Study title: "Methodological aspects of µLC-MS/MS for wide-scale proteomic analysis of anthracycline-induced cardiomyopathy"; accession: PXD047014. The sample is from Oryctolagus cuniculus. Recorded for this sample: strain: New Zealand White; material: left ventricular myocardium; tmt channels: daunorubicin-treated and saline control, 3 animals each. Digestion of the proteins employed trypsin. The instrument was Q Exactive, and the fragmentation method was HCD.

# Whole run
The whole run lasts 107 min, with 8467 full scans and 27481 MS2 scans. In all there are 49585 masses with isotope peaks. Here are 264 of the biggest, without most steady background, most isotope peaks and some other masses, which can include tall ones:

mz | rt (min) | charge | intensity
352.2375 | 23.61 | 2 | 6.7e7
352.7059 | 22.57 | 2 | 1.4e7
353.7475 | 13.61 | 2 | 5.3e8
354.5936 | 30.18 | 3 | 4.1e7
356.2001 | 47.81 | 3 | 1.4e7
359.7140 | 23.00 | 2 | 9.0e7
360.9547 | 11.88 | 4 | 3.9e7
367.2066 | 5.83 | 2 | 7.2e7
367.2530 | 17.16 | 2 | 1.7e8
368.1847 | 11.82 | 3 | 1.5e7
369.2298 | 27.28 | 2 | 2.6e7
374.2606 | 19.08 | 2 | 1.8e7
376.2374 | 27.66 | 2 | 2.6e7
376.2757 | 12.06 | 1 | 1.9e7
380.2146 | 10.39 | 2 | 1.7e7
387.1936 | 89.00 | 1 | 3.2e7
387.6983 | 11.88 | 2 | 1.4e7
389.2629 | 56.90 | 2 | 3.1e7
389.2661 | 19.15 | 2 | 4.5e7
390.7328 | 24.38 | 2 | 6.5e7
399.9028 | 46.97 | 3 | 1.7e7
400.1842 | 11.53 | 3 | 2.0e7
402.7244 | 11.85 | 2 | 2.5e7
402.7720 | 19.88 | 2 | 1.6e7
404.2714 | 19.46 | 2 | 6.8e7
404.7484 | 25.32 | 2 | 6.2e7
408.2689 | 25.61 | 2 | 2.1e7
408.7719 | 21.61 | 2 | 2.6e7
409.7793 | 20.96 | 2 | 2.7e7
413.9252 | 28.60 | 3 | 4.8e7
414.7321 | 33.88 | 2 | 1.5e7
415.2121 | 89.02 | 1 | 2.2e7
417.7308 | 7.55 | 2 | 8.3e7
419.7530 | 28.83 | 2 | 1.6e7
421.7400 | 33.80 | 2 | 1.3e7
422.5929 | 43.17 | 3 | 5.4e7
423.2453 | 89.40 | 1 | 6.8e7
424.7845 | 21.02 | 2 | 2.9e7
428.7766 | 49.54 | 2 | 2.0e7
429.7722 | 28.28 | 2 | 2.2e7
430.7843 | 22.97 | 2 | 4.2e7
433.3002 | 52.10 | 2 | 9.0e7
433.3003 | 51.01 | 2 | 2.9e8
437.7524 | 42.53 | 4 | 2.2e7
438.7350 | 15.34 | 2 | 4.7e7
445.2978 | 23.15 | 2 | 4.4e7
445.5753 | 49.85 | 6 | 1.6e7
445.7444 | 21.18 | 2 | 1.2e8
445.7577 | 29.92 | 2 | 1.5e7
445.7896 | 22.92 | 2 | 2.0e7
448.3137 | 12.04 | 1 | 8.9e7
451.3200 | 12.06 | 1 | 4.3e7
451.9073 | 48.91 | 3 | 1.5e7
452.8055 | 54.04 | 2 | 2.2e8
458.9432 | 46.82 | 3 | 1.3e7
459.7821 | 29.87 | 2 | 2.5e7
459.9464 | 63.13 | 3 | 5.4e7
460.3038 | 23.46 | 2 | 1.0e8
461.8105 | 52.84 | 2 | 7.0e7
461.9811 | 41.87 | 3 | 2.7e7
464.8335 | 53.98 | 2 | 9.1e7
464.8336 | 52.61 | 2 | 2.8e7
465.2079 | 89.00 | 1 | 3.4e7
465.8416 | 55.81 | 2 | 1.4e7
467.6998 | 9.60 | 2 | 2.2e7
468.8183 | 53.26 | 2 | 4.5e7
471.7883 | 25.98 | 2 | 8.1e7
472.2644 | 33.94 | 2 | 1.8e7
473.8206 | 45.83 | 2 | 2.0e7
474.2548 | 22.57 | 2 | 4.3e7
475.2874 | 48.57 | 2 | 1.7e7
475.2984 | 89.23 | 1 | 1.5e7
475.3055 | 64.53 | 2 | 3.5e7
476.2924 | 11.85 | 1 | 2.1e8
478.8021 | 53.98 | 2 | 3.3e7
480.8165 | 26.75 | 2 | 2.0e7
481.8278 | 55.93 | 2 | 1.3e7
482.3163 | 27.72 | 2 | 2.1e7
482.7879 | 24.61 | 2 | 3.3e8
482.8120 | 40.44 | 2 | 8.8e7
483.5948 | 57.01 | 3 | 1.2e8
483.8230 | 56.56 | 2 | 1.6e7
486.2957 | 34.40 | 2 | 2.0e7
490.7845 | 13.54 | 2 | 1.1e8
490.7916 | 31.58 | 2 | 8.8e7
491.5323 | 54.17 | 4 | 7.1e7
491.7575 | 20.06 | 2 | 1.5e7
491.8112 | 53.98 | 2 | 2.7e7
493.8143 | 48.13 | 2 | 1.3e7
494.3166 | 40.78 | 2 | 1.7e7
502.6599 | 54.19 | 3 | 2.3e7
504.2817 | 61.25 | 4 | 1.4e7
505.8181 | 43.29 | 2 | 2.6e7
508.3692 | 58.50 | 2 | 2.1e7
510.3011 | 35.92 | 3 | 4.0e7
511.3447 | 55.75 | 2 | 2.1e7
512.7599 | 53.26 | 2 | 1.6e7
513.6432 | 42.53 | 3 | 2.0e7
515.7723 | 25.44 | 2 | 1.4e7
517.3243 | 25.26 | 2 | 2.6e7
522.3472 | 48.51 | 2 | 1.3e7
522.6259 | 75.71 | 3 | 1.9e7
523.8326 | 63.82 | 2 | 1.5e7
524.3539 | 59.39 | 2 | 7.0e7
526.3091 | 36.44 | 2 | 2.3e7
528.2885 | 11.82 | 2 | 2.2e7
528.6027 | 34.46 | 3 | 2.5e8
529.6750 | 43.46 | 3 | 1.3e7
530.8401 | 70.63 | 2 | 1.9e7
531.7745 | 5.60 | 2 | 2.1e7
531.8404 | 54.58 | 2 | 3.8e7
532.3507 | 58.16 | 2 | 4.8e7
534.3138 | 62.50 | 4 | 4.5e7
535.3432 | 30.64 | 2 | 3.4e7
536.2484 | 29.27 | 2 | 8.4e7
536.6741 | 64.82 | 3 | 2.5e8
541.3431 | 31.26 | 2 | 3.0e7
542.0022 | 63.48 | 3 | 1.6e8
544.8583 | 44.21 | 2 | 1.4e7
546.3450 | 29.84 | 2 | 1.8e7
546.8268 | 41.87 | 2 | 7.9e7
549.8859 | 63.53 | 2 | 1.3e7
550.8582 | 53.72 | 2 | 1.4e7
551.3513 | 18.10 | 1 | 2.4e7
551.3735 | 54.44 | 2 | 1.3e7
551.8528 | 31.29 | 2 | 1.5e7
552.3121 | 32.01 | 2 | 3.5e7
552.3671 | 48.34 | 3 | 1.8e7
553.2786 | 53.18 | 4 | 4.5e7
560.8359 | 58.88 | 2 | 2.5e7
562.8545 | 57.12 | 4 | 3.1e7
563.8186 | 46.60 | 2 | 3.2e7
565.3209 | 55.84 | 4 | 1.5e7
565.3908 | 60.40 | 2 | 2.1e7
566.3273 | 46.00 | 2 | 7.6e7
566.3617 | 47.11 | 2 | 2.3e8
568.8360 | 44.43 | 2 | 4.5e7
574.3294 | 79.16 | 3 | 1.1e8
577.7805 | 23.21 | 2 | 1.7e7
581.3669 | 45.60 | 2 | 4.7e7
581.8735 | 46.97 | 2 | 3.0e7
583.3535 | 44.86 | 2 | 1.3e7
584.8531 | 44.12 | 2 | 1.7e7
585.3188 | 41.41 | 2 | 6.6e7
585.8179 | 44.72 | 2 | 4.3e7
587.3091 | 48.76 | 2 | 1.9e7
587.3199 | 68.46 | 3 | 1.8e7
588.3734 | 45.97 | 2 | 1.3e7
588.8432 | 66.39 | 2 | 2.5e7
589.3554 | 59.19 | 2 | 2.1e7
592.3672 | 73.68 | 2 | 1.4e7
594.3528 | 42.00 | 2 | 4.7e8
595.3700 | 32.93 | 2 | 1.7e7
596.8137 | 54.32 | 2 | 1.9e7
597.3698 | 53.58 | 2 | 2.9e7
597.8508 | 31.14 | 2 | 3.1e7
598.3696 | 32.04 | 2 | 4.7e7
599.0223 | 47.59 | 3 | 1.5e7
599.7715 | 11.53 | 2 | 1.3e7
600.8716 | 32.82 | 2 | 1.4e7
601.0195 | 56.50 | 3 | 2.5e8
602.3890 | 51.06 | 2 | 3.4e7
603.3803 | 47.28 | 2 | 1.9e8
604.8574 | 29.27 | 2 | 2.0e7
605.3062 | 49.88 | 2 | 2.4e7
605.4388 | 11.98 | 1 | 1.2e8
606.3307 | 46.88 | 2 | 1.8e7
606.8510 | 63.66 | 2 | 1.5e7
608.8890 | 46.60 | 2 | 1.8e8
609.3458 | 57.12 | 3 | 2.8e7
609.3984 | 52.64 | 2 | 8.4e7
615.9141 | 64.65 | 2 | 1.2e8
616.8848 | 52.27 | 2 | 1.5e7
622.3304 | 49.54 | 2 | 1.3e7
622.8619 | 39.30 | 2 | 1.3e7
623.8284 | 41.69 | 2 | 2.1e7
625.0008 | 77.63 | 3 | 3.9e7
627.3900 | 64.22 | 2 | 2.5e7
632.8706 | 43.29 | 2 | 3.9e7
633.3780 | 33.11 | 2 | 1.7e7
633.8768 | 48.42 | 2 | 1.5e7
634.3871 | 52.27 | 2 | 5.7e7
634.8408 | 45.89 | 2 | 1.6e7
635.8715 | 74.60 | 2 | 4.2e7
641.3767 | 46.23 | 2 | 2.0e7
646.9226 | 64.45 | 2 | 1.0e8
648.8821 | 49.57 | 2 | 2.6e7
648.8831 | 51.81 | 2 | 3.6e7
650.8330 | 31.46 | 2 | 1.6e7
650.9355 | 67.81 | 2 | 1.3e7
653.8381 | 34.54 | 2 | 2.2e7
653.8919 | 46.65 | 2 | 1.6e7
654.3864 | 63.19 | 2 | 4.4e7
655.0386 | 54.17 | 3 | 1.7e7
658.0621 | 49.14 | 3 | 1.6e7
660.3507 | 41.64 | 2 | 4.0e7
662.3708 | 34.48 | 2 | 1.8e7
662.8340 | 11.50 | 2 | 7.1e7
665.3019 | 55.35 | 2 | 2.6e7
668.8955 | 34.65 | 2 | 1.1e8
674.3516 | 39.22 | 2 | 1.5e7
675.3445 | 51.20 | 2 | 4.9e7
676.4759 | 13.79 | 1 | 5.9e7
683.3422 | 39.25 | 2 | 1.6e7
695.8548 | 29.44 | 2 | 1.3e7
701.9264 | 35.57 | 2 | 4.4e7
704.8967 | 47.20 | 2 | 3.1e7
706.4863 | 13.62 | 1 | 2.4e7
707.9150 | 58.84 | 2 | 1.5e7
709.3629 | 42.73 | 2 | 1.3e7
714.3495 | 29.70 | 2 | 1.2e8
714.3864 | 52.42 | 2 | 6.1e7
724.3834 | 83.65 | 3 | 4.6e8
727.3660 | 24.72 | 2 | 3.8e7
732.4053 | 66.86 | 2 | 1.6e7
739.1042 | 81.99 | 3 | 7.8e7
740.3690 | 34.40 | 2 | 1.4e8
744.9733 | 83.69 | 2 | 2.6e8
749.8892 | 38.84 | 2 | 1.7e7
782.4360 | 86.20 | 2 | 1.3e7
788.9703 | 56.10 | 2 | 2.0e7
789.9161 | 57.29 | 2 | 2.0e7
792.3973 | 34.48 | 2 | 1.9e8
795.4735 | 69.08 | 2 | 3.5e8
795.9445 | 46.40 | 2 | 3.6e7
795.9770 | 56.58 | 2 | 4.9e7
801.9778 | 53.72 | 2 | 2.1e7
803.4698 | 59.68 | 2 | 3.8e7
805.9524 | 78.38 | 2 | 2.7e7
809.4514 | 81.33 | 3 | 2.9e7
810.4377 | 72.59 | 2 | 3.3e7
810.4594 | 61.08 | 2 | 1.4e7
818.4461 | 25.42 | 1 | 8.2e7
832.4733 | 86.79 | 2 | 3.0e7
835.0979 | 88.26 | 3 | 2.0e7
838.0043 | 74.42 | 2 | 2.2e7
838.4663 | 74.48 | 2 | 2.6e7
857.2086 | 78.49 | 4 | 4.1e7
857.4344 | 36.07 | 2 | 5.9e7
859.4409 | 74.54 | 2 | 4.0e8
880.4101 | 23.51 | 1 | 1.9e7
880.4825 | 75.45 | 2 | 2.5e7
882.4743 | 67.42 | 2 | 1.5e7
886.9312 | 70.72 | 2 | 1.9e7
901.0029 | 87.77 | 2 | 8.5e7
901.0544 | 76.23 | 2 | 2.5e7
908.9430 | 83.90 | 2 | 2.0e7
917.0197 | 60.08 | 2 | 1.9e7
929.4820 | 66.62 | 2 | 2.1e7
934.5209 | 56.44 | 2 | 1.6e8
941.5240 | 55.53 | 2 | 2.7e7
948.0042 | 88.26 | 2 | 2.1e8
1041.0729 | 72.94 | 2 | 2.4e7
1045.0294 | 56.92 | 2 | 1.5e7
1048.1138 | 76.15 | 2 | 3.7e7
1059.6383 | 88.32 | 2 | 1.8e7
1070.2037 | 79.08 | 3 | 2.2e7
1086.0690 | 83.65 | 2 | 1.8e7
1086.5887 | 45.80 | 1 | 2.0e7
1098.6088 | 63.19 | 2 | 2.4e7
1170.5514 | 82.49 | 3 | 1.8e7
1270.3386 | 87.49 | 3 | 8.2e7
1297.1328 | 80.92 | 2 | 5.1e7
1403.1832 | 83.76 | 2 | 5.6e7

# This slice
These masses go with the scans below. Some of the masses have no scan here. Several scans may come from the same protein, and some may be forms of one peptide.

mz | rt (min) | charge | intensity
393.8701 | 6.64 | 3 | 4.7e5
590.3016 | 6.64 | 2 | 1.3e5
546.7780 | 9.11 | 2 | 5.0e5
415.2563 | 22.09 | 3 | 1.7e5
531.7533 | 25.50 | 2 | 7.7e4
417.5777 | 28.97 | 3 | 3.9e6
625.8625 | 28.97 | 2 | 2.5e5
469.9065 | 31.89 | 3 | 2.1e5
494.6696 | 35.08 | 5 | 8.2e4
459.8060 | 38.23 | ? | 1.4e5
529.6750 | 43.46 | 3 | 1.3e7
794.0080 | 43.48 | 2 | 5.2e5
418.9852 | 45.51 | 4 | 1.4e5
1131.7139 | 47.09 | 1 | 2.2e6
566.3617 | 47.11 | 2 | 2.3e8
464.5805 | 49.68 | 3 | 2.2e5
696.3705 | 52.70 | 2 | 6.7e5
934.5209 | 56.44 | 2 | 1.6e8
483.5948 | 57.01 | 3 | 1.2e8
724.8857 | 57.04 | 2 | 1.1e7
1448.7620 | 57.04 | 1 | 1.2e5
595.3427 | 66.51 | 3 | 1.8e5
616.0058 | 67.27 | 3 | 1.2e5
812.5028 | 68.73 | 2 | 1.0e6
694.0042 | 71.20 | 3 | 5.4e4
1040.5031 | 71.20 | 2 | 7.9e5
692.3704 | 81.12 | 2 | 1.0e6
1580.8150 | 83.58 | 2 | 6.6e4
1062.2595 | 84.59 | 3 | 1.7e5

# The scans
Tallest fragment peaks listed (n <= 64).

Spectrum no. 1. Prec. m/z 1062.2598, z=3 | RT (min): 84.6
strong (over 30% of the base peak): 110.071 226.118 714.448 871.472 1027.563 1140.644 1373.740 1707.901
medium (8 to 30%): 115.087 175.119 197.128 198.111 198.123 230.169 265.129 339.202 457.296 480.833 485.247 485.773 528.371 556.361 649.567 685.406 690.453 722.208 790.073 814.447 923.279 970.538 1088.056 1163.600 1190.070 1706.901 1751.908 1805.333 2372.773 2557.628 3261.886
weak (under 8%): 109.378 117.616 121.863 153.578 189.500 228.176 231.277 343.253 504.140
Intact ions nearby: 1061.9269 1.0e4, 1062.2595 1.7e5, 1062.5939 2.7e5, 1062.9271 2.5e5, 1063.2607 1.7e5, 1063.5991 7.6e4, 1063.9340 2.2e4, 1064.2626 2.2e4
Likeliest peptide: [TMT6plex]-LNVEEGVGIPQIPVHPIGYNDAEILLR
Assignment confidence: 99%
Assignments:
| m/z | ion |
|---|---|
| 110.071 | immonium H |
| 226.118 | internal PQ |
| 1027.563 | b8 |
| 1373.740 | y12 |
| 1140.644 | b9 |
| 871.472 | b6 |
| 714.448 | y6 |
| 1707.901 | y15 13C |
| 339.202 | internal IPQ |
| 1706.901 | y15 |
| 230.169 | whole tag |
| 970.538 | b7 |
| 198.123 | internal PQ-CO |
| 685.406 | b4 |
| 814.447 | b5 |
| 197.128 | internal PV |
| 175.119 | y1 |
| 528.371 | a3 |
| 556.361 | b3 |
| 457.296 | b2 |
| 1163.600 | y10 |
| 343.253 | b1 |

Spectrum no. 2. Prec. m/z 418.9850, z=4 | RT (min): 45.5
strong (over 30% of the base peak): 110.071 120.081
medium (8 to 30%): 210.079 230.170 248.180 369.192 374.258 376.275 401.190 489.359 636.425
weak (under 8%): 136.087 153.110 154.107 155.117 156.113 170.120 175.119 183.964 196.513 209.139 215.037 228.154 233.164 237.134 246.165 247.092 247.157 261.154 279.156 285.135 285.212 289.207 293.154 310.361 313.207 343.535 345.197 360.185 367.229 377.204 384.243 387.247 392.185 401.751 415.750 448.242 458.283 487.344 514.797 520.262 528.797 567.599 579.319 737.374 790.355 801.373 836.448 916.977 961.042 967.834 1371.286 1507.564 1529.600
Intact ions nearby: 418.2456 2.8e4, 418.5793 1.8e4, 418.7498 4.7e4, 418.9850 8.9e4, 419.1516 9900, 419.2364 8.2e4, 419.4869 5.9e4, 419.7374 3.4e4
Likeliest peptide: [TMT6plex]-M[Oxidation]AHTDVHFLK[TMT6plex]
Assignment confidence: 80%
Competing matches: anything else, probability 20%
Assignments:
| m/z | ion |
|---|---|
| 110.071 | immonium H |
| 120.081 | immonium F |
| 489.359 | y2 |
| 376.275 | y1 |
| 230.170 | whole tag |
| 401.190 | b5 2+ |
| 636.425 | y3 |
| 392.185 | b5-H2O 2+ |
| 384.243 | b2-CH4SO |
| 387.247 | y4 2+ |
| 737.374 | b5-CH4SO |
| 836.448 | b6-CH4SO |
| 448.242 | b2 |
| 377.204 | b1 |
| 285.135 | internal HF |
| 801.373 | b5 |
| 237.134 | internal VH |
| 293.154 | b3 2+ |
| 209.139 | internal VH-CO |

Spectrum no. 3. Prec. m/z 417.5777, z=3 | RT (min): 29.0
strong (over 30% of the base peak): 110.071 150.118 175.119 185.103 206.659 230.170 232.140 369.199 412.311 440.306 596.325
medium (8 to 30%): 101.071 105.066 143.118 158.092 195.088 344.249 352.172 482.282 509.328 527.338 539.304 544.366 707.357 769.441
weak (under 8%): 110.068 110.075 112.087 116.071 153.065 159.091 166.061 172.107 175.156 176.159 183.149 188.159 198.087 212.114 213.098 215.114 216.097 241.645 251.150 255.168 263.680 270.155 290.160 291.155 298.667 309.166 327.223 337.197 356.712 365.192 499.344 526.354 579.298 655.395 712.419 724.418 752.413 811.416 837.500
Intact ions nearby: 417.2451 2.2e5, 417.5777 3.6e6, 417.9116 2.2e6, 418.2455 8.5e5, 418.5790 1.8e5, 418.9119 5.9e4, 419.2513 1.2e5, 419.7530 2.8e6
Likeliest peptide: [TMT6plex]-PISQGGIHGR
Assignment confidence: 99%
Assignments:
| m/z | ion |
|---|---|
| 110.071 | immonium H |
| 369.199 | y3 |
| 185.103 | y3 2+ |
| 440.306 | b2 |
| 232.140 | y2 |
| 230.170 | whole tag |
| 596.325 | y6 |
| 412.311 | a2 |
| 175.119 | y1 |
| 101.071 | immonium Q |
| 527.338 | b3 |
| 352.172 | y3-NH3 |
| 509.328 | b3-H2O |
| 539.304 | y5 |
| 769.441 | b6 |
| 707.357 | y7-NH3 |
| 195.088 | internal HG |
| 158.092 | y1-NH3 |
| 482.282 | y4 |
| 712.419 | b5 |
| 752.413 | b6-NH3 |
| 215.114 | y2-NH3 |
| 365.192 | internal GGIH |
| 811.416 | y8 |
| 499.344 | a3 |
| 327.223 | b1 |
| 112.087 | immonium R-NH3 |
| 655.395 | b4 |
| 198.087 | internal SQ-H2O |
| 579.298 | y6-NH3 |
| 241.645 | y4 2+ |
| 270.155 | y5 2+ |
| 251.150 | internal IH |
| 298.667 | y6 2+ |
| 216.097 | internal SQ |

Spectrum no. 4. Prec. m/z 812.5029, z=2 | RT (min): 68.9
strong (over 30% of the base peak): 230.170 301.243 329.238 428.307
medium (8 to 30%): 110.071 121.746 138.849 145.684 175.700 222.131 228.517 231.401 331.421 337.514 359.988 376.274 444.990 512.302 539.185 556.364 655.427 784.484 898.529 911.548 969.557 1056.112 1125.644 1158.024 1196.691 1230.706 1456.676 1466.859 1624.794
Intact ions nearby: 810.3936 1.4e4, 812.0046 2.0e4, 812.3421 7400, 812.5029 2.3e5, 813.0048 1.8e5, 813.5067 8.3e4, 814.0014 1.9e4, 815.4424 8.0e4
Likeliest peptide: [TMT6plex]-VVAGVANALAH[Oxidation]K[TMT6plex]
Assignment confidence: 70%
Competing matches: anything else, probability 30%
Assignments:
| m/z | ion |
|---|---|
| 230.170 | whole tag |
| 329.238 | b1 |
| 428.307 | b2 |
| 301.243 | a1 |
| 556.364 | b4 |
| 512.302 | y2-NH3 |
| 969.557 | y7 |
| 376.274 | y1 |
| 1196.691 | y10 |
| 1125.644 | y9 |
| 655.427 | b5 |
| 784.484 | y5 |
| 898.529 | y6 |
| 110.071 | immonium H |
| 1230.706 | b11-H2O |
| 911.548 | b8 |

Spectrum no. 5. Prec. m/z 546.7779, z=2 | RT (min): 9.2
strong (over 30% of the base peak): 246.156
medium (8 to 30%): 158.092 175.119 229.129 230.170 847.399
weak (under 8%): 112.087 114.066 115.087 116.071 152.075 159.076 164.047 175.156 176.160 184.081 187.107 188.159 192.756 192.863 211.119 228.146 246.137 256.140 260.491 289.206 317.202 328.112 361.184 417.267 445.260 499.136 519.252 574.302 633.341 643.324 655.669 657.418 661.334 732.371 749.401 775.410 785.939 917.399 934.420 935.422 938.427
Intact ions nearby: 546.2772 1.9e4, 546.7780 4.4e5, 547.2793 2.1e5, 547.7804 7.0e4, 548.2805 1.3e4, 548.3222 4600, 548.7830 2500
Likeliest peptide: [TMT6plex]-SQESADAR
Assignment confidence: 99%
Assignments:
| m/z | ion |
|---|---|
| 246.156 | y2 |
| 847.399 | b6 |
| 175.119 | y1 |
| 158.092 | y1-NH3 |
| 230.170 | whole tag |
| 229.129 | y2-NH3 |
| 574.302 | b3 |
| 317.202 | b1 |
| 445.260 | b2 |
| 661.334 | b4 |
| 519.252 | y5 |
| 112.087 | immonium R-NH3 |
| 732.371 | b5 |
| 643.324 | b4-H2O |
| 289.206 | a1 |
| 159.076 | internal SA |
| 417.267 | a2 |
| 633.341 | a4 |
| 361.184 | y3 |
| 228.146 | y2-H2O |

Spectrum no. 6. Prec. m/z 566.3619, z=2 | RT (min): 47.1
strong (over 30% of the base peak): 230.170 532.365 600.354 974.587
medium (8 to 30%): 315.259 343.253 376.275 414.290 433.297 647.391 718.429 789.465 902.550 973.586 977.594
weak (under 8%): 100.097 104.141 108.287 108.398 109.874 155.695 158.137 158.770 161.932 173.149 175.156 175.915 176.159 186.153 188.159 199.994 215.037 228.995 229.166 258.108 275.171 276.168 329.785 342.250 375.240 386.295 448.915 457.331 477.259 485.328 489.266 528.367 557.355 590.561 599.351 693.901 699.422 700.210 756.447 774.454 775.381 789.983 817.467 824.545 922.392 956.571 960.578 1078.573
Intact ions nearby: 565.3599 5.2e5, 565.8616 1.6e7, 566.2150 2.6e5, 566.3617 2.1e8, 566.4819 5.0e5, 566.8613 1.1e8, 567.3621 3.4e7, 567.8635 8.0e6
Likeliest peptide: [TMT6plex]-LAADVGK[TMT6plex]
Assignment confidence: 99%
Assignments:
| m/z | ion |
|---|---|
| 230.170 | whole tag |
| 600.354 | b4 |
| 532.365 | y3 |
| 343.253 | b1 |
| 789.465 | y6 |
| 433.297 | y2 |
| 315.259 | a1 |
| 414.290 | b2 |
| 647.391 | y4 |
| 718.429 | y5 |
| 376.275 | y1 |
| 485.328 | b3 |
| 699.422 | b5 |
| 756.447 | b6 |
| 386.295 | a2 |
| 258.108 | internal AAD |
| 557.355 | parent-H2O 2+ |
| 457.331 | a3 |

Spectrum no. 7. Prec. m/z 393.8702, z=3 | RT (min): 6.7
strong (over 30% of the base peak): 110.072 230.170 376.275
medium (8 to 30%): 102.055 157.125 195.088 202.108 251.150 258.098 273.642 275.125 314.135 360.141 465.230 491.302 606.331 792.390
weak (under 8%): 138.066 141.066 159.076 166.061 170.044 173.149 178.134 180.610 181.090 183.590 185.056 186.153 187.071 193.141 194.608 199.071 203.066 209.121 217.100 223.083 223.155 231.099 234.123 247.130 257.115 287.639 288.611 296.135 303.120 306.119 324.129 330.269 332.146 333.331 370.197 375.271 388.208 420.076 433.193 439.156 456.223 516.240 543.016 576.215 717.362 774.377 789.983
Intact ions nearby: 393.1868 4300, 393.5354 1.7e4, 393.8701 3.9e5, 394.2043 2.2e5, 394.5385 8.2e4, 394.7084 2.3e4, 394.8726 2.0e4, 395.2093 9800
Likeliest peptide: LHHGEDDK[TMT6plex]
Assignment confidence: 95%
Assignments:
| m/z | ion |
|---|---|
| 110.072 | immonium H |
| 376.275 | y1 |
| 230.170 | whole tag |
| 491.302 | y2 |
| 275.125 | internal HH |
| 195.088 | internal HG |
| 102.055 | immonium E |
| 251.150 | b2 |
| 606.331 | y3 |
| 792.390 | y5 |
| 465.230 | y6 2+ |
| 247.130 | internal HH-CO |
| 439.156 | internal HGED |
| 370.197 | b3-H2O |
| 194.608 | b3 2+ |
| 324.129 | internal HGE |
| 306.119 | internal HGE-H2O |
| 159.076 | internal GE-CO |
| 774.377 | y5-H2O |
| 456.223 | y6-H2O 2+ |
| 223.155 | a2 |
| 388.208 | b3 |
| 187.071 | internal GE |
| 332.146 | internal HHG |
| 717.362 | y4-H2O |
| 287.639 | b5 2+ |

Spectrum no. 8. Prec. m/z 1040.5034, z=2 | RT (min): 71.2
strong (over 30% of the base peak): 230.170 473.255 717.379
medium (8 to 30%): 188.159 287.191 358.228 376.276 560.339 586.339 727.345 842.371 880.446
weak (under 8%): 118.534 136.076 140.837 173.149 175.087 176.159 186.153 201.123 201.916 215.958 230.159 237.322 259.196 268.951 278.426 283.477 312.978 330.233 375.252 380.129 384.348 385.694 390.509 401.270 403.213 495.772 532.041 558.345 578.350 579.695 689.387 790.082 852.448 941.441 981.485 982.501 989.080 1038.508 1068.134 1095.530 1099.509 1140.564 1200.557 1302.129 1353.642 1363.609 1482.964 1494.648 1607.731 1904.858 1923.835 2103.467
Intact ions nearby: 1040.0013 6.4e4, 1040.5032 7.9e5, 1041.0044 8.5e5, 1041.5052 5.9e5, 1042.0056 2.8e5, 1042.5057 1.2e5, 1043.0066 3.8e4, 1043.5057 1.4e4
Likeliest peptide: [TMT6plex]-GADIMYTGTVDC[Methylthio]W[Oxidation]K[TMT6plex]
Assignment confidence: 95%
Assignments:
| m/z | ion |
|---|---|
| 473.255 | b3 |
| 230.170 | whole tag |
| 717.379 | b5 |
| 586.339 | b4 |
| 376.276 | y1 |
| 727.345 | y3 |
| 560.339 | y2-H2O |
| 358.228 | b2 |
| 880.446 | b6 |
| 842.371 | y4 |
| 287.191 | b1 |
| 330.233 | a2 |
| 1353.642 | b11 |
| 941.441 | y5 |
| 558.345 | a4 |
| 981.485 | b7 |
| 689.387 | a5 |
| 1099.509 | y7 |
| 578.350 | y2 |
| 1038.508 | b8 |
| 852.448 | a6 |
| 1363.609 | y9 |
| 1200.557 | y8 |
| 259.196 | a1 |
| 1494.648 | y10 |
| 1607.731 | y11 |
| 136.076 | immonium Y |
| 201.123 | internal TV |

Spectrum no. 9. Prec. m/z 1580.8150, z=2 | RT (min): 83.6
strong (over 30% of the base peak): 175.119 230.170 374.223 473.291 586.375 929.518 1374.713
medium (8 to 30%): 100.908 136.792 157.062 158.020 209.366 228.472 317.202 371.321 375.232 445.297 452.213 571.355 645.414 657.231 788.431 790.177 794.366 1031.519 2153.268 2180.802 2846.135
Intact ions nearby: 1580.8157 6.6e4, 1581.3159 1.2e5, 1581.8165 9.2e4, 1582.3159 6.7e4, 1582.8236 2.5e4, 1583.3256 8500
Likeliest peptide: [TMT6plex]-SGVISDNELQQALSN[Deamidated]GTWTPFNPVTVR
Assignment confidence: 90%
Assignments:
| m/z | ion |
|---|---|
| 1374.713 | y12 |
| 473.291 | b3 |
| 586.375 | b4 |
| 175.119 | y1 |
| 929.518 | y8 |
| 230.170 | whole tag |
| 374.223 | b2 |
| 571.355 | y5 |
| 1031.519 | b8 |
| 788.431 | b6 |
| 445.297 | a3 |
| 317.202 | b1 |
| 375.232 | y3 |

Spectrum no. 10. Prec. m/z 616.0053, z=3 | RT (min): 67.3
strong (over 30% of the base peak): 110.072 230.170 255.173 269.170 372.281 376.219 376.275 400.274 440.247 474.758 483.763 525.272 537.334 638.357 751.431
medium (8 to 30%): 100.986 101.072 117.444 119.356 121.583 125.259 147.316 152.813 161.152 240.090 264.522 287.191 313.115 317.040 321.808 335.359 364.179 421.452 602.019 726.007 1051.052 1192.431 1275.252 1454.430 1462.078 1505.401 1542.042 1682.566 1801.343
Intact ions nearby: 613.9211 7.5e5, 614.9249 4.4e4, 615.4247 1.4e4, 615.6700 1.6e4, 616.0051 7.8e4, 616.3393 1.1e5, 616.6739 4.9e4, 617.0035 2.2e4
Likeliest peptide: [TMT6plex]-GIHVDQSELLC[Methylthio]K[TMT6plex]
Assignment confidence: 98%
Assignments:
| m/z | ion |
|---|---|
| 376.219 | b5 2+ |
| 110.072 | immonium H |
| 400.274 | b2 |
| 269.170 | b3 2+ |
| 537.334 | b3 |
| 230.170 | whole tag |
| 525.272 | y2 |
| 751.431 | b5 |
| 474.758 | b7-H2O 2+ |
| 638.357 | y3 |
| 376.275 | y1 |
| 440.247 | b6 2+ |
| 483.763 | b7 2+ |
| 372.281 | a2 |
| 287.191 | b1 |
| 101.072 | immonium Q |

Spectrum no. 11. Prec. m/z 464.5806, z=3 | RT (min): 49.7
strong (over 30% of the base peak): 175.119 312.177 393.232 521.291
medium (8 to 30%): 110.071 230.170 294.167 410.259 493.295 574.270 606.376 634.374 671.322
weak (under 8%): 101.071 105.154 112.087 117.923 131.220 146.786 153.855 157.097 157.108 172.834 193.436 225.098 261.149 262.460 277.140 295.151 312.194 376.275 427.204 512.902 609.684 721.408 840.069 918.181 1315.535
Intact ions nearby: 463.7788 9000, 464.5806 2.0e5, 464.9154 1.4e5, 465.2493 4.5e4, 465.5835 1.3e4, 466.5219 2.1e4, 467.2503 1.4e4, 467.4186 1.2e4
Likeliest peptide: [TMT6plex]-YQLSPFN[Deamidated]HR
Assignment confidence: 99%
Assignments:
| m/z | ion |
|---|---|
| 312.177 | y2 |
| 521.291 | b2 |
| 175.119 | y1 |
| 393.232 | b1 |
| 110.071 | immonium H |
| 230.170 | whole tag |
| 634.374 | b3 |
| 493.295 | a2 |
| 574.270 | y4 |
| 671.322 | y5 |
| 606.376 | a3 |
| 294.167 | y2-H2O |
| 427.204 | y3 |
| 721.408 | b4 |
| 101.071 | immonium Q |
| 295.151 | y2-NH3 |
| 157.108 | y1-H2O |
| 112.087 | immonium R-NH3 |

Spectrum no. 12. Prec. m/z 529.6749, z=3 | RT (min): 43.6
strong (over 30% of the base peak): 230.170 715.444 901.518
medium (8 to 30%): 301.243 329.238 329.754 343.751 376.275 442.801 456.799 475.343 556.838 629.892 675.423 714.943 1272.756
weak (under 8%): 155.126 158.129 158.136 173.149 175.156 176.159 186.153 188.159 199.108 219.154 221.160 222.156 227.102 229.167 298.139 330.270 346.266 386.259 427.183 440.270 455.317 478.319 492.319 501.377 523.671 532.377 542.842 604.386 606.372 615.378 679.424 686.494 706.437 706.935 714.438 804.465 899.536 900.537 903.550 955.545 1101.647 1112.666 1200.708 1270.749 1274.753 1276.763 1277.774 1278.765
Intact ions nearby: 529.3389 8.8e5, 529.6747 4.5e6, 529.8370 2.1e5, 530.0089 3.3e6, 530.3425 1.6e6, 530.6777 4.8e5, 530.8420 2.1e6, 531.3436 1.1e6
Likeliest peptide: [TMT6plex]-VK[TMT6plex]PEAEVK[TMT6plex]
Assignment confidence: 99%
Assignments:
| m/z | ion |
|---|---|
| 230.170 | whole tag |
| 901.518 | y6 |
| 376.275 | y1 |
| 556.838 | b6 2+ |
| 343.751 | b2 2+ |
| 329.238 | b1 |
| 629.892 | y7 2+ |
| 475.343 | y2 |
| 301.243 | a1 |
| 456.799 | b4 2+ |
| 675.423 | y4 |
| 604.386 | y3 |
| 686.494 | b2 |
| 606.372 | b7 2+ |
| 427.183 | internal PEAE |
| 492.319 | b5 2+ |
| 1112.666 | b6 |
| 804.465 | y5 |
| 298.139 | internal PEA |
| 523.671 | parent-H2O 3+ |

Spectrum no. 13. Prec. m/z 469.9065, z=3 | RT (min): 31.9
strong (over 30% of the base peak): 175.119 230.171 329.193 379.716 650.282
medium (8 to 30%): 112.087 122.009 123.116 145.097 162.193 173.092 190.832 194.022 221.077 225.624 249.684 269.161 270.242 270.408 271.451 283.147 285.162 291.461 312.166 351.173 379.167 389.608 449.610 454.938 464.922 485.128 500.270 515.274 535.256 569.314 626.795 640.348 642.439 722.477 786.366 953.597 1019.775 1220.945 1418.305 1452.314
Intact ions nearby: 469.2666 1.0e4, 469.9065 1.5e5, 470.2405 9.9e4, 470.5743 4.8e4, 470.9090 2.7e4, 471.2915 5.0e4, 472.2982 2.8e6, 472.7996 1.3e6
Likeliest peptide: [TMT6plex]-C[Methylthio]VGDTATRPGR
Assignment confidence: 80%
Competing matches: anything else, probability 20%
Assignments:
| m/z | ion |
|---|---|
| 379.716 | y7 2+ |
| 329.193 | y3 |
| 650.282 | b4 |
| 230.171 | whole tag |
| 175.119 | y1 |
| 312.166 | y3-NH3 |
| 112.087 | immonium R-NH3 |
| 379.167 | b1 |
| 515.274 | y10 2+ |
| 640.348 | y6-NH3 |
| 173.092 | internal TA |
| 145.097 | internal TA-CO |
| 569.314 | y5-NH3 |
| 535.256 | b3 |
| 351.173 | a1 |
| 285.162 | y5-NH3 2+ |

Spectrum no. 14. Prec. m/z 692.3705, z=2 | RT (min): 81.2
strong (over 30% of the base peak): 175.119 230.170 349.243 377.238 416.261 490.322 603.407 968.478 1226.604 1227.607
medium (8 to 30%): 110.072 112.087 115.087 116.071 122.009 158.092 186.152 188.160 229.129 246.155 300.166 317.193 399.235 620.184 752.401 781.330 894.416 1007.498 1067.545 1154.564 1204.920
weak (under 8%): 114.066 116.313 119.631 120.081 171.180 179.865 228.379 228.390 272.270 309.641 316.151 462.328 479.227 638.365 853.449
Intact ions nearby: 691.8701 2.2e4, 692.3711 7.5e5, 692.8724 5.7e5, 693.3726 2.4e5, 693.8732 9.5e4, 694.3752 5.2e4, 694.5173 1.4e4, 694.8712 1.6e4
Likeliest peptide: [TMT6plex]-FLIC[Methylthio]TDVAAR
Assignment confidence: 99%
Assignments:
| m/z | ion |
|---|---|
| 416.261 | y4 |
| 230.170 | whole tag |
| 175.119 | y1 |
| 968.478 | b6 |
| 377.238 | b1 |
| 490.322 | b2 |
| 349.243 | a1 |
| 603.407 | b3 |
| 229.129 | y2-NH3 |
| 158.092 | y1-NH3 |
| 894.416 | y8 |
| 1007.498 | y9 |
| 1067.545 | b7 |
| 300.166 | y3-NH3 |
| 752.401 | b4 |
| 317.193 | y3 |
| 112.087 | immonium R-NH3 |
| 781.330 | y7 |
| 246.155 | y2 |
| 399.235 | y4-NH3 |
| 316.151 | internal TDV |
| 462.328 | a2 |
| 853.449 | b5 |
| 120.081 | immonium F |

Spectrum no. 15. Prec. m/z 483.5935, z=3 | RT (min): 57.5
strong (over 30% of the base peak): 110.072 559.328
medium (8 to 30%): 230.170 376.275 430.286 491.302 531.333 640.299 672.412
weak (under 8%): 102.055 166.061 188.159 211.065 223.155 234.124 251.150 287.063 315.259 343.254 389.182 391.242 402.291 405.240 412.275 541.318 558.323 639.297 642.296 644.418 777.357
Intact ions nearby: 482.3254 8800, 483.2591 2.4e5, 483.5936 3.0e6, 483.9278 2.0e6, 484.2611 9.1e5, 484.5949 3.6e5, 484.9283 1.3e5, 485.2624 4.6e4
Likeliest peptide: [TMT6plex]-LSELHC[Methylthio]DK[TMT6plex]
Assignment confidence: 99%
Assignments:
| m/z | ion |
|---|---|
| 110.072 | immonium H |
| 559.328 | b3 |
| 640.299 | y3 |
| 230.170 | whole tag |
| 376.275 | y1 |
| 672.412 | b4 |
| 531.333 | a3 |
| 430.286 | b2 |
| 491.302 | y2 |
| 343.254 | b1 |
| 644.418 | a4 |
| 389.182 | y4 2+ |
| 315.259 | a1 |
| 102.055 | immonium E |
| 777.357 | y4 |
| 541.318 | b3-H2O |
| 412.275 | b2-H2O |
| 287.063 | internal HC[Methylthio] |
| 251.150 | internal LH |
| 405.240 | b5 2+ |
| 223.155 | internal LH-CO |
| 402.291 | a2 |

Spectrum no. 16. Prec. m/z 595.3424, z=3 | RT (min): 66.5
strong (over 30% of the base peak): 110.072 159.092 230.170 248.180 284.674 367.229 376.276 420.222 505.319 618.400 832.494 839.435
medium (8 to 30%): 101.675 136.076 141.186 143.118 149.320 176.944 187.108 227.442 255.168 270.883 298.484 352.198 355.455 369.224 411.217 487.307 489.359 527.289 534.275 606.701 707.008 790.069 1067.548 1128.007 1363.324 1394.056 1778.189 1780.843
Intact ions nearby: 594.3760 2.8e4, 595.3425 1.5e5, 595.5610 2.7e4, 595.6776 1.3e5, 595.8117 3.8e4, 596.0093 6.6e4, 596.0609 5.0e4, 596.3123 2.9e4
Likeliest peptide: [TMT6plex]-HTQWGIDVLEK[TMT6plex]
Assignment confidence: 99%
Assignments:
| m/z | ion |
|---|---|
| 376.276 | y1 |
| 230.170 | whole tag |
| 618.400 | y3 |
| 159.092 | immonium W |
| 505.319 | y2 |
| 420.222 | b5 2+ |
| 832.494 | y5 |
| 367.229 | b1 |
| 110.072 | immonium H |
| 839.435 | b5 |
| 1067.548 | b7 |
| 534.275 | b7 2+ |
| 487.307 | y2-H2O |
| 411.217 | b5-H2O 2+ |

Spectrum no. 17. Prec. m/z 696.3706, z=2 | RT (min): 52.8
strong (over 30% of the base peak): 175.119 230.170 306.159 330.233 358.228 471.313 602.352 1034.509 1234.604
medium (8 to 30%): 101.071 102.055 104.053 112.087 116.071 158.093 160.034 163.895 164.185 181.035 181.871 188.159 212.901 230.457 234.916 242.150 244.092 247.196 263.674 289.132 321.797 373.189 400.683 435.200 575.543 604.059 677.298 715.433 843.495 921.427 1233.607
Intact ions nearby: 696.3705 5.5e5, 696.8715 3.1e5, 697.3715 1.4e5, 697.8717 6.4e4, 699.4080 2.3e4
Likeliest peptide: [TMT6plex]-QLMLQNEMR
Assignment confidence: 99%
Assignments:
| m/z | ion |
|---|---|
| 230.170 | whole tag |
| 306.159 | y2 |
| 358.228 | b1 |
| 175.119 | y1 |
| 602.352 | b3 |
| 471.313 | b2 |
| 330.233 | a1 |
| 1034.509 | y8 |
| 104.053 | immonium M |
| 158.093 | y1-NH3 |
| 715.433 | b4 |
| 921.427 | y7 |
| 112.087 | immonium R-NH3 |
| 843.495 | b5 |
| 102.055 | immonium E |
| 242.150 | internal LQ |
| 373.189 | internal MLQ |
| 289.132 | y2-NH3 |
| 101.071 | immonium Q |
| 677.298 | y5 |
| 435.200 | y3 |
| 244.092 | internal NE |

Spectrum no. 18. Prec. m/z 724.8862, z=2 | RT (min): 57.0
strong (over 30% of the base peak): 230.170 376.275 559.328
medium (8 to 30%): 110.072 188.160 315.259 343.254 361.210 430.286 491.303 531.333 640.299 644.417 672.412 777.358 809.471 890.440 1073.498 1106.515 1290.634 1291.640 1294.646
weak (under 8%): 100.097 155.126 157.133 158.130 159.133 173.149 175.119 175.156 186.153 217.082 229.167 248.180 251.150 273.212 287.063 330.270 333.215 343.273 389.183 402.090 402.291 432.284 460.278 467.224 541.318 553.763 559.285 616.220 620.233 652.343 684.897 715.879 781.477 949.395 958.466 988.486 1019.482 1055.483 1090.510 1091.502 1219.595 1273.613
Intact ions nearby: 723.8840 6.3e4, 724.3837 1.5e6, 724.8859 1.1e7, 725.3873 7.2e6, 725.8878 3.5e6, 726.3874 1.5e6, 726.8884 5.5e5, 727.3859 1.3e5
Same neutral mass as scan 15, in a different charge state and at about the same time. Shared peaks include that scan's b2, b3, b4, y1, y2, y3, y4 and y4 2+.
Likeliest peptide: [TMT6plex]-LSELHC[Methylthio]DK[TMT6plex]
Assignment confidence: 99%
Assignments:
| m/z | ion |
|---|---|
| 230.170 | whole tag |
| 559.328 | b3 |
| 376.275 | y1 |
| 672.412 | b4 |
| 640.299 | y3 |
| 777.358 | y4 |
| 343.254 | b1 |
| 315.259 | a1 |
| 531.333 | a3 |
| 110.072 | immonium H |
| 809.471 | b5 |
| 491.303 | y2 |
| 430.286 | b2 |
| 1106.515 | y7 |
| 1073.498 | b7 |
| 890.440 | y5 |
| 644.417 | a4 |
| 781.477 | a5 |
| 541.318 | b3-H2O |
| 1019.482 | y6 |
| 553.763 | y7 2+ |
| 958.466 | b6 |
| 287.063 | internal HC[Methylthio] |
| 715.879 | parent-H2O 2+ |
| 402.090 | internal HC[Methylthio]D |
| 402.291 | a2 |
| 217.082 | internal SE |
| 467.224 | internal SELH |
| 389.183 | y4 2+ |
| 251.150 | internal LH |
| 1055.483 | b7-H2O |

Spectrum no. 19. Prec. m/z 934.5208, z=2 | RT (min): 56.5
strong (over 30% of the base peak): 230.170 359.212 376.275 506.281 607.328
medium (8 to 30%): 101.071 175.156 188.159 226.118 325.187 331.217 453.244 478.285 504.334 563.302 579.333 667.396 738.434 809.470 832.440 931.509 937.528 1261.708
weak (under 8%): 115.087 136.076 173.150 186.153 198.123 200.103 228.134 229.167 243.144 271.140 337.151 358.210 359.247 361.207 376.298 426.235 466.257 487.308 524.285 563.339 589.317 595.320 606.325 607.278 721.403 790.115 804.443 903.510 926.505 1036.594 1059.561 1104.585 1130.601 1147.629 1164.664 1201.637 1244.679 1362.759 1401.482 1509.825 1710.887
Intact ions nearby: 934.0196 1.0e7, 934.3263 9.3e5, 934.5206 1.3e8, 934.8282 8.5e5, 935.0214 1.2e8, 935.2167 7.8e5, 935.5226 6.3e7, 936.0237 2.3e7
Likeliest peptide: [TMT6plex]-EFTPQVQAAYQK[TMT6plex]
Assignment confidence: 99%
Assignments:
| m/z | ion |
|---|---|
| 230.170 | whole tag |
| 359.212 | b1 |
| 607.328 | b3 |
| 506.281 | b2 |
| 376.275 | y1 |
| 226.118 | internal PQ |
| 331.217 | a1 |
| 667.396 | y3 |
| 478.285 | a2 |
| 579.333 | a3 |
| 504.334 | y2 |
| 1261.708 | y9 |
| 738.434 | y4 |
| 832.440 | b5 |
| 325.187 | internal PQV |
| 809.470 | y5 |
| 937.528 | y6 |
| 931.509 | b6 |
| 101.071 | immonium Q |
| 453.244 | internal PQVQ |
| 589.317 | b3-H2O |
| 1036.594 | y7 |
| 136.076 | immonium Y |
| 804.443 | a5 |
| 1130.601 | b8 |
| 595.320 | internal PQVQAA |
| 1059.561 | b7 |
| 487.308 | y2-NH3 |
| 524.285 | internal PQVQA |
| 228.134 | internal QV |
| 198.123 | internal PQ-CO |
| 271.140 | internal QAA |
| 1201.637 | b9 |
| 903.510 | a6 |
| 200.103 | internal QA |
| 359.247 | y1-NH3 |
| 1244.679 | y9-NH3 |
| 1509.825 | y11 |
| 1147.629 | y8-NH3 |
| 1362.759 | y10 |
| 426.235 | internal TPQV |
| 1164.664 | y8 |
| 721.403 | y4-NH3 |

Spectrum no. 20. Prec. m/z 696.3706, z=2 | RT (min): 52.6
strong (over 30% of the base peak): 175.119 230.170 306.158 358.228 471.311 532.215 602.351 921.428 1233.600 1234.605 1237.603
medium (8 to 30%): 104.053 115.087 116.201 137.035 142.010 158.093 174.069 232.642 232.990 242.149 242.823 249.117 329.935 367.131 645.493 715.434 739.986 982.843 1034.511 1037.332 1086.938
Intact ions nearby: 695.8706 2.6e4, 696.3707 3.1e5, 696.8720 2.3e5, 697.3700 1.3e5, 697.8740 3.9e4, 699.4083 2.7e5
The same precursor as scan 17 and at about the same time. Recurring here: scan 17's b1, b2, b3, b4, y1, y2, y7 and y8.
Likeliest peptide: [TMT6plex]-QLMLQNEMR
Assignment confidence: 99%
Assignments:
| m/z | ion |
|---|---|
| 358.228 | b1 |
| 230.170 | whole tag |
| 602.351 | b3 |
| 175.119 | y1 |
| 306.158 | y2 |
| 471.311 | b2 |
| 921.428 | y7 |
| 532.215 | y4-NH3 |
| 1034.511 | y8 |
| 158.093 | y1-NH3 |
| 104.053 | immonium M |
| 715.434 | b4 |
| 242.149 | internal LQ |

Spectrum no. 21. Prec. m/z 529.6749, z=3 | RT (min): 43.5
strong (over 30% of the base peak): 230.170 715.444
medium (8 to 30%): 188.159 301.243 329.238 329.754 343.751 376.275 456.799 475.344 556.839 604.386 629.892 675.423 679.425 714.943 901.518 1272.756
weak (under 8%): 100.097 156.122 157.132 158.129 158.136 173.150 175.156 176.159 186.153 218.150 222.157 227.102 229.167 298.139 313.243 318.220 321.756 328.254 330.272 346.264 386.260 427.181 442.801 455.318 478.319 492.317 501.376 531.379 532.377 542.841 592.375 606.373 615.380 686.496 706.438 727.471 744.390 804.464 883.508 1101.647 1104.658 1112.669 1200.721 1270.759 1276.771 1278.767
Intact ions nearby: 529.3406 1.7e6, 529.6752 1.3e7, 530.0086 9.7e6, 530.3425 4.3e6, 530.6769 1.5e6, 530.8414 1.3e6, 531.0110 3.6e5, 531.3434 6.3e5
The same precursor as scan 12 and at about the same time. Recurring here: scan 12's b7 2+, y1, y2, y3, y4, y5, y6 and y7 2+.
Likeliest peptide: [TMT6plex]-VK[TMT6plex]PEAEVK[TMT6plex]
Assignment confidence: 99%
Assignments:
| m/z | ion |
|---|---|
| 230.170 | whole tag |
| 901.518 | y6 |
| 376.275 | y1 |
| 556.839 | b6 2+ |
| 329.238 | b1 |
| 343.751 | b2 2+ |
| 475.344 | y2 |
| 301.243 | a1 |
| 629.892 | y7 2+ |
| 675.423 | y4 |
| 456.799 | b4 2+ |
| 604.386 | y3 |
| 686.496 | b2 |
| 492.317 | b5 2+ |
| 606.373 | b7 2+ |
| 427.181 | internal PEAE |
| 1112.669 | b6 |
| 804.464 | y5 |
| 883.508 | y6-H2O |
| 298.139 | internal PEA |

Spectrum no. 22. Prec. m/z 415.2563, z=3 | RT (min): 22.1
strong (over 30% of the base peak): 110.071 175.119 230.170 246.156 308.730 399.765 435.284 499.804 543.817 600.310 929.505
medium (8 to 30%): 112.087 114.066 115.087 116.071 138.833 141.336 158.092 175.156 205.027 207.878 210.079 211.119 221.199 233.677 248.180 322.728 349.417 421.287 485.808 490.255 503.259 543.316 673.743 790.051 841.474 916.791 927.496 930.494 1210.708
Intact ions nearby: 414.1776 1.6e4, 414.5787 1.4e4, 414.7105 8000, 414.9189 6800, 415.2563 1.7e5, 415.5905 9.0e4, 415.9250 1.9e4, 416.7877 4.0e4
Likeliest peptide: [TMT6plex]-GK[TMT6plex]PGAEAR
Assignment confidence: 90%
Assignments:
| m/z | ion |
|---|---|
| 246.156 | y2 |
| 175.119 | y1 |
| 230.170 | whole tag |
| 399.765 | b4 2+ |
| 600.310 | y6 |
| 499.804 | b6 2+ |
| 435.284 | b5 2+ |
| 158.092 | y1-NH3 |
| 322.728 | b2 2+ |
| 112.087 | immonium R-NH3 |
| 503.259 | y5 |

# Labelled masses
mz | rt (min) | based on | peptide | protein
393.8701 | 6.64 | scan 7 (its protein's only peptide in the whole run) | LHHGEDDK[TMT6plex] | C8A (rests on one peptide)
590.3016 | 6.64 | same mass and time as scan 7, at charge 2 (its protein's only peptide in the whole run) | LHHGEDDK[TMT6plex] | C8A (rests on one peptide)
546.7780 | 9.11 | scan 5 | [TMT6plex]-SQESADAR | LAMB1
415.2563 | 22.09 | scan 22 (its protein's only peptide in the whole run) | [TMT6plex]-GK[TMT6plex]PGAEAR | SDHAF1 (rests on one peptide)
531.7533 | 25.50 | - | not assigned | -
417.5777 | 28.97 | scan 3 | [TMT6plex]-PISQGGIHGR | GLUD1
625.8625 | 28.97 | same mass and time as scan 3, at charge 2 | [TMT6plex]-PISQGGIHGR | GLUD1
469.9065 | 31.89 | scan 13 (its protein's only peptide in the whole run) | [TMT6plex]-C[Methylthio]VGDTATRPGR (uncertain) | P3H3, if the peptide is right (rests on one peptide)
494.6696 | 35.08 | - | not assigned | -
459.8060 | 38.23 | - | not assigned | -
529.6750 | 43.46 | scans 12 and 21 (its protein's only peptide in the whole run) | [TMT6plex]-VK[TMT6plex]PEAEVK[TMT6plex] | Titin (O97770) (rests on one peptide)
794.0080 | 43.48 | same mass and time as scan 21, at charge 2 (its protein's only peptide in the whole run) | [TMT6plex]-VK[TMT6plex]PEAEVK[TMT6plex] | Titin (O97770) (rests on one peptide)
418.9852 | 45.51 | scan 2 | [TMT6plex]-M[Oxidation]AHTDVHFLK[TMT6plex] (uncertain) | ITGA6, if the peptide is right
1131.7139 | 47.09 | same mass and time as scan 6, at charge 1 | [TMT6plex]-LAADVGK[TMT6plex] | SLC25A4
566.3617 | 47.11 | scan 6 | [TMT6plex]-LAADVGK[TMT6plex] | SLC25A4
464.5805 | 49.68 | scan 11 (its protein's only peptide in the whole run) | [TMT6plex]-YQLSPFN[Deamidated]HR | ALDH4A1 (rests on one peptide)
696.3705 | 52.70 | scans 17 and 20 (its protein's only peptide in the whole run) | [TMT6plex]-QLMLQNEMR | PLGRKT (rests on one peptide)
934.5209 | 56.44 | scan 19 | [TMT6plex]-EFTPQVQAAYQK[TMT6plex] | HBB1 (or a close relative)
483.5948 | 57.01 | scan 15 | [TMT6plex]-LSELHC[Methylthio]DK[TMT6plex] | HBB1 (or a close relative)
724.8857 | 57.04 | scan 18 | [TMT6plex]-LSELHC[Methylthio]DK[TMT6plex] | HBB1 (or a close relative)
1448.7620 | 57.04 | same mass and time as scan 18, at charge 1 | [TMT6plex]-LSELHC[Methylthio]DK[TMT6plex] | HBB1 (or a close relative)
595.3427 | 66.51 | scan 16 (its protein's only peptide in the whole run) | [TMT6plex]-HTQWGIDVLEK[TMT6plex] | FNBP1 (rests on one peptide)
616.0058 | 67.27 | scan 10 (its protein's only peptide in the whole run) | [TMT6plex]-GIHVDQSELLC[Methylthio]K[TMT6plex] | RABGEF1 (rests on one peptide)
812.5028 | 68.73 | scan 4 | [TMT6plex]-VVAGVANALAH[Oxidation]K[TMT6plex] (uncertain) | HBB1 (or a close relative), if the peptide is right
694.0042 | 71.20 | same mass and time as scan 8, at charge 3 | [TMT6plex]-GADIMYTGTVDC[Methylthio]W[Oxidation]K[TMT6plex] | SLC25A4
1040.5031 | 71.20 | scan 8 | [TMT6plex]-GADIMYTGTVDC[Methylthio]W[Oxidation]K[TMT6plex] | SLC25A4
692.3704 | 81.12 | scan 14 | [TMT6plex]-FLIC[Methylthio]TDVAAR | DDX1
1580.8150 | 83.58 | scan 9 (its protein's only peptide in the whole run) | [TMT6plex]-SGVISDNELQQALSN[Deamidated]GTWTPFNPVTVR | PDCD6 (rests on one peptide)
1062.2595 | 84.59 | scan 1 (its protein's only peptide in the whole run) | [TMT6plex]-LNVEEGVGIPQIPVHPIGYNDAEILLR | NAALAD2 (rests on one peptide)

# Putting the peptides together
- Scans 6 and 8: 2 peptides of ADP/ATP translocase 1 (SLC25A4, O46373). These scans cover residues 141-147 and 246-259 of its 298 residues.
- Scans 15, 18 and 19: 2 peptides of Hemoglobin subunit beta-1/2 (HBB1, P02057). These scans cover residues 89-96 and 122-133 of its 147 residues. 1 of the peptides could also come from a close relative. Scan 4 may belong here too.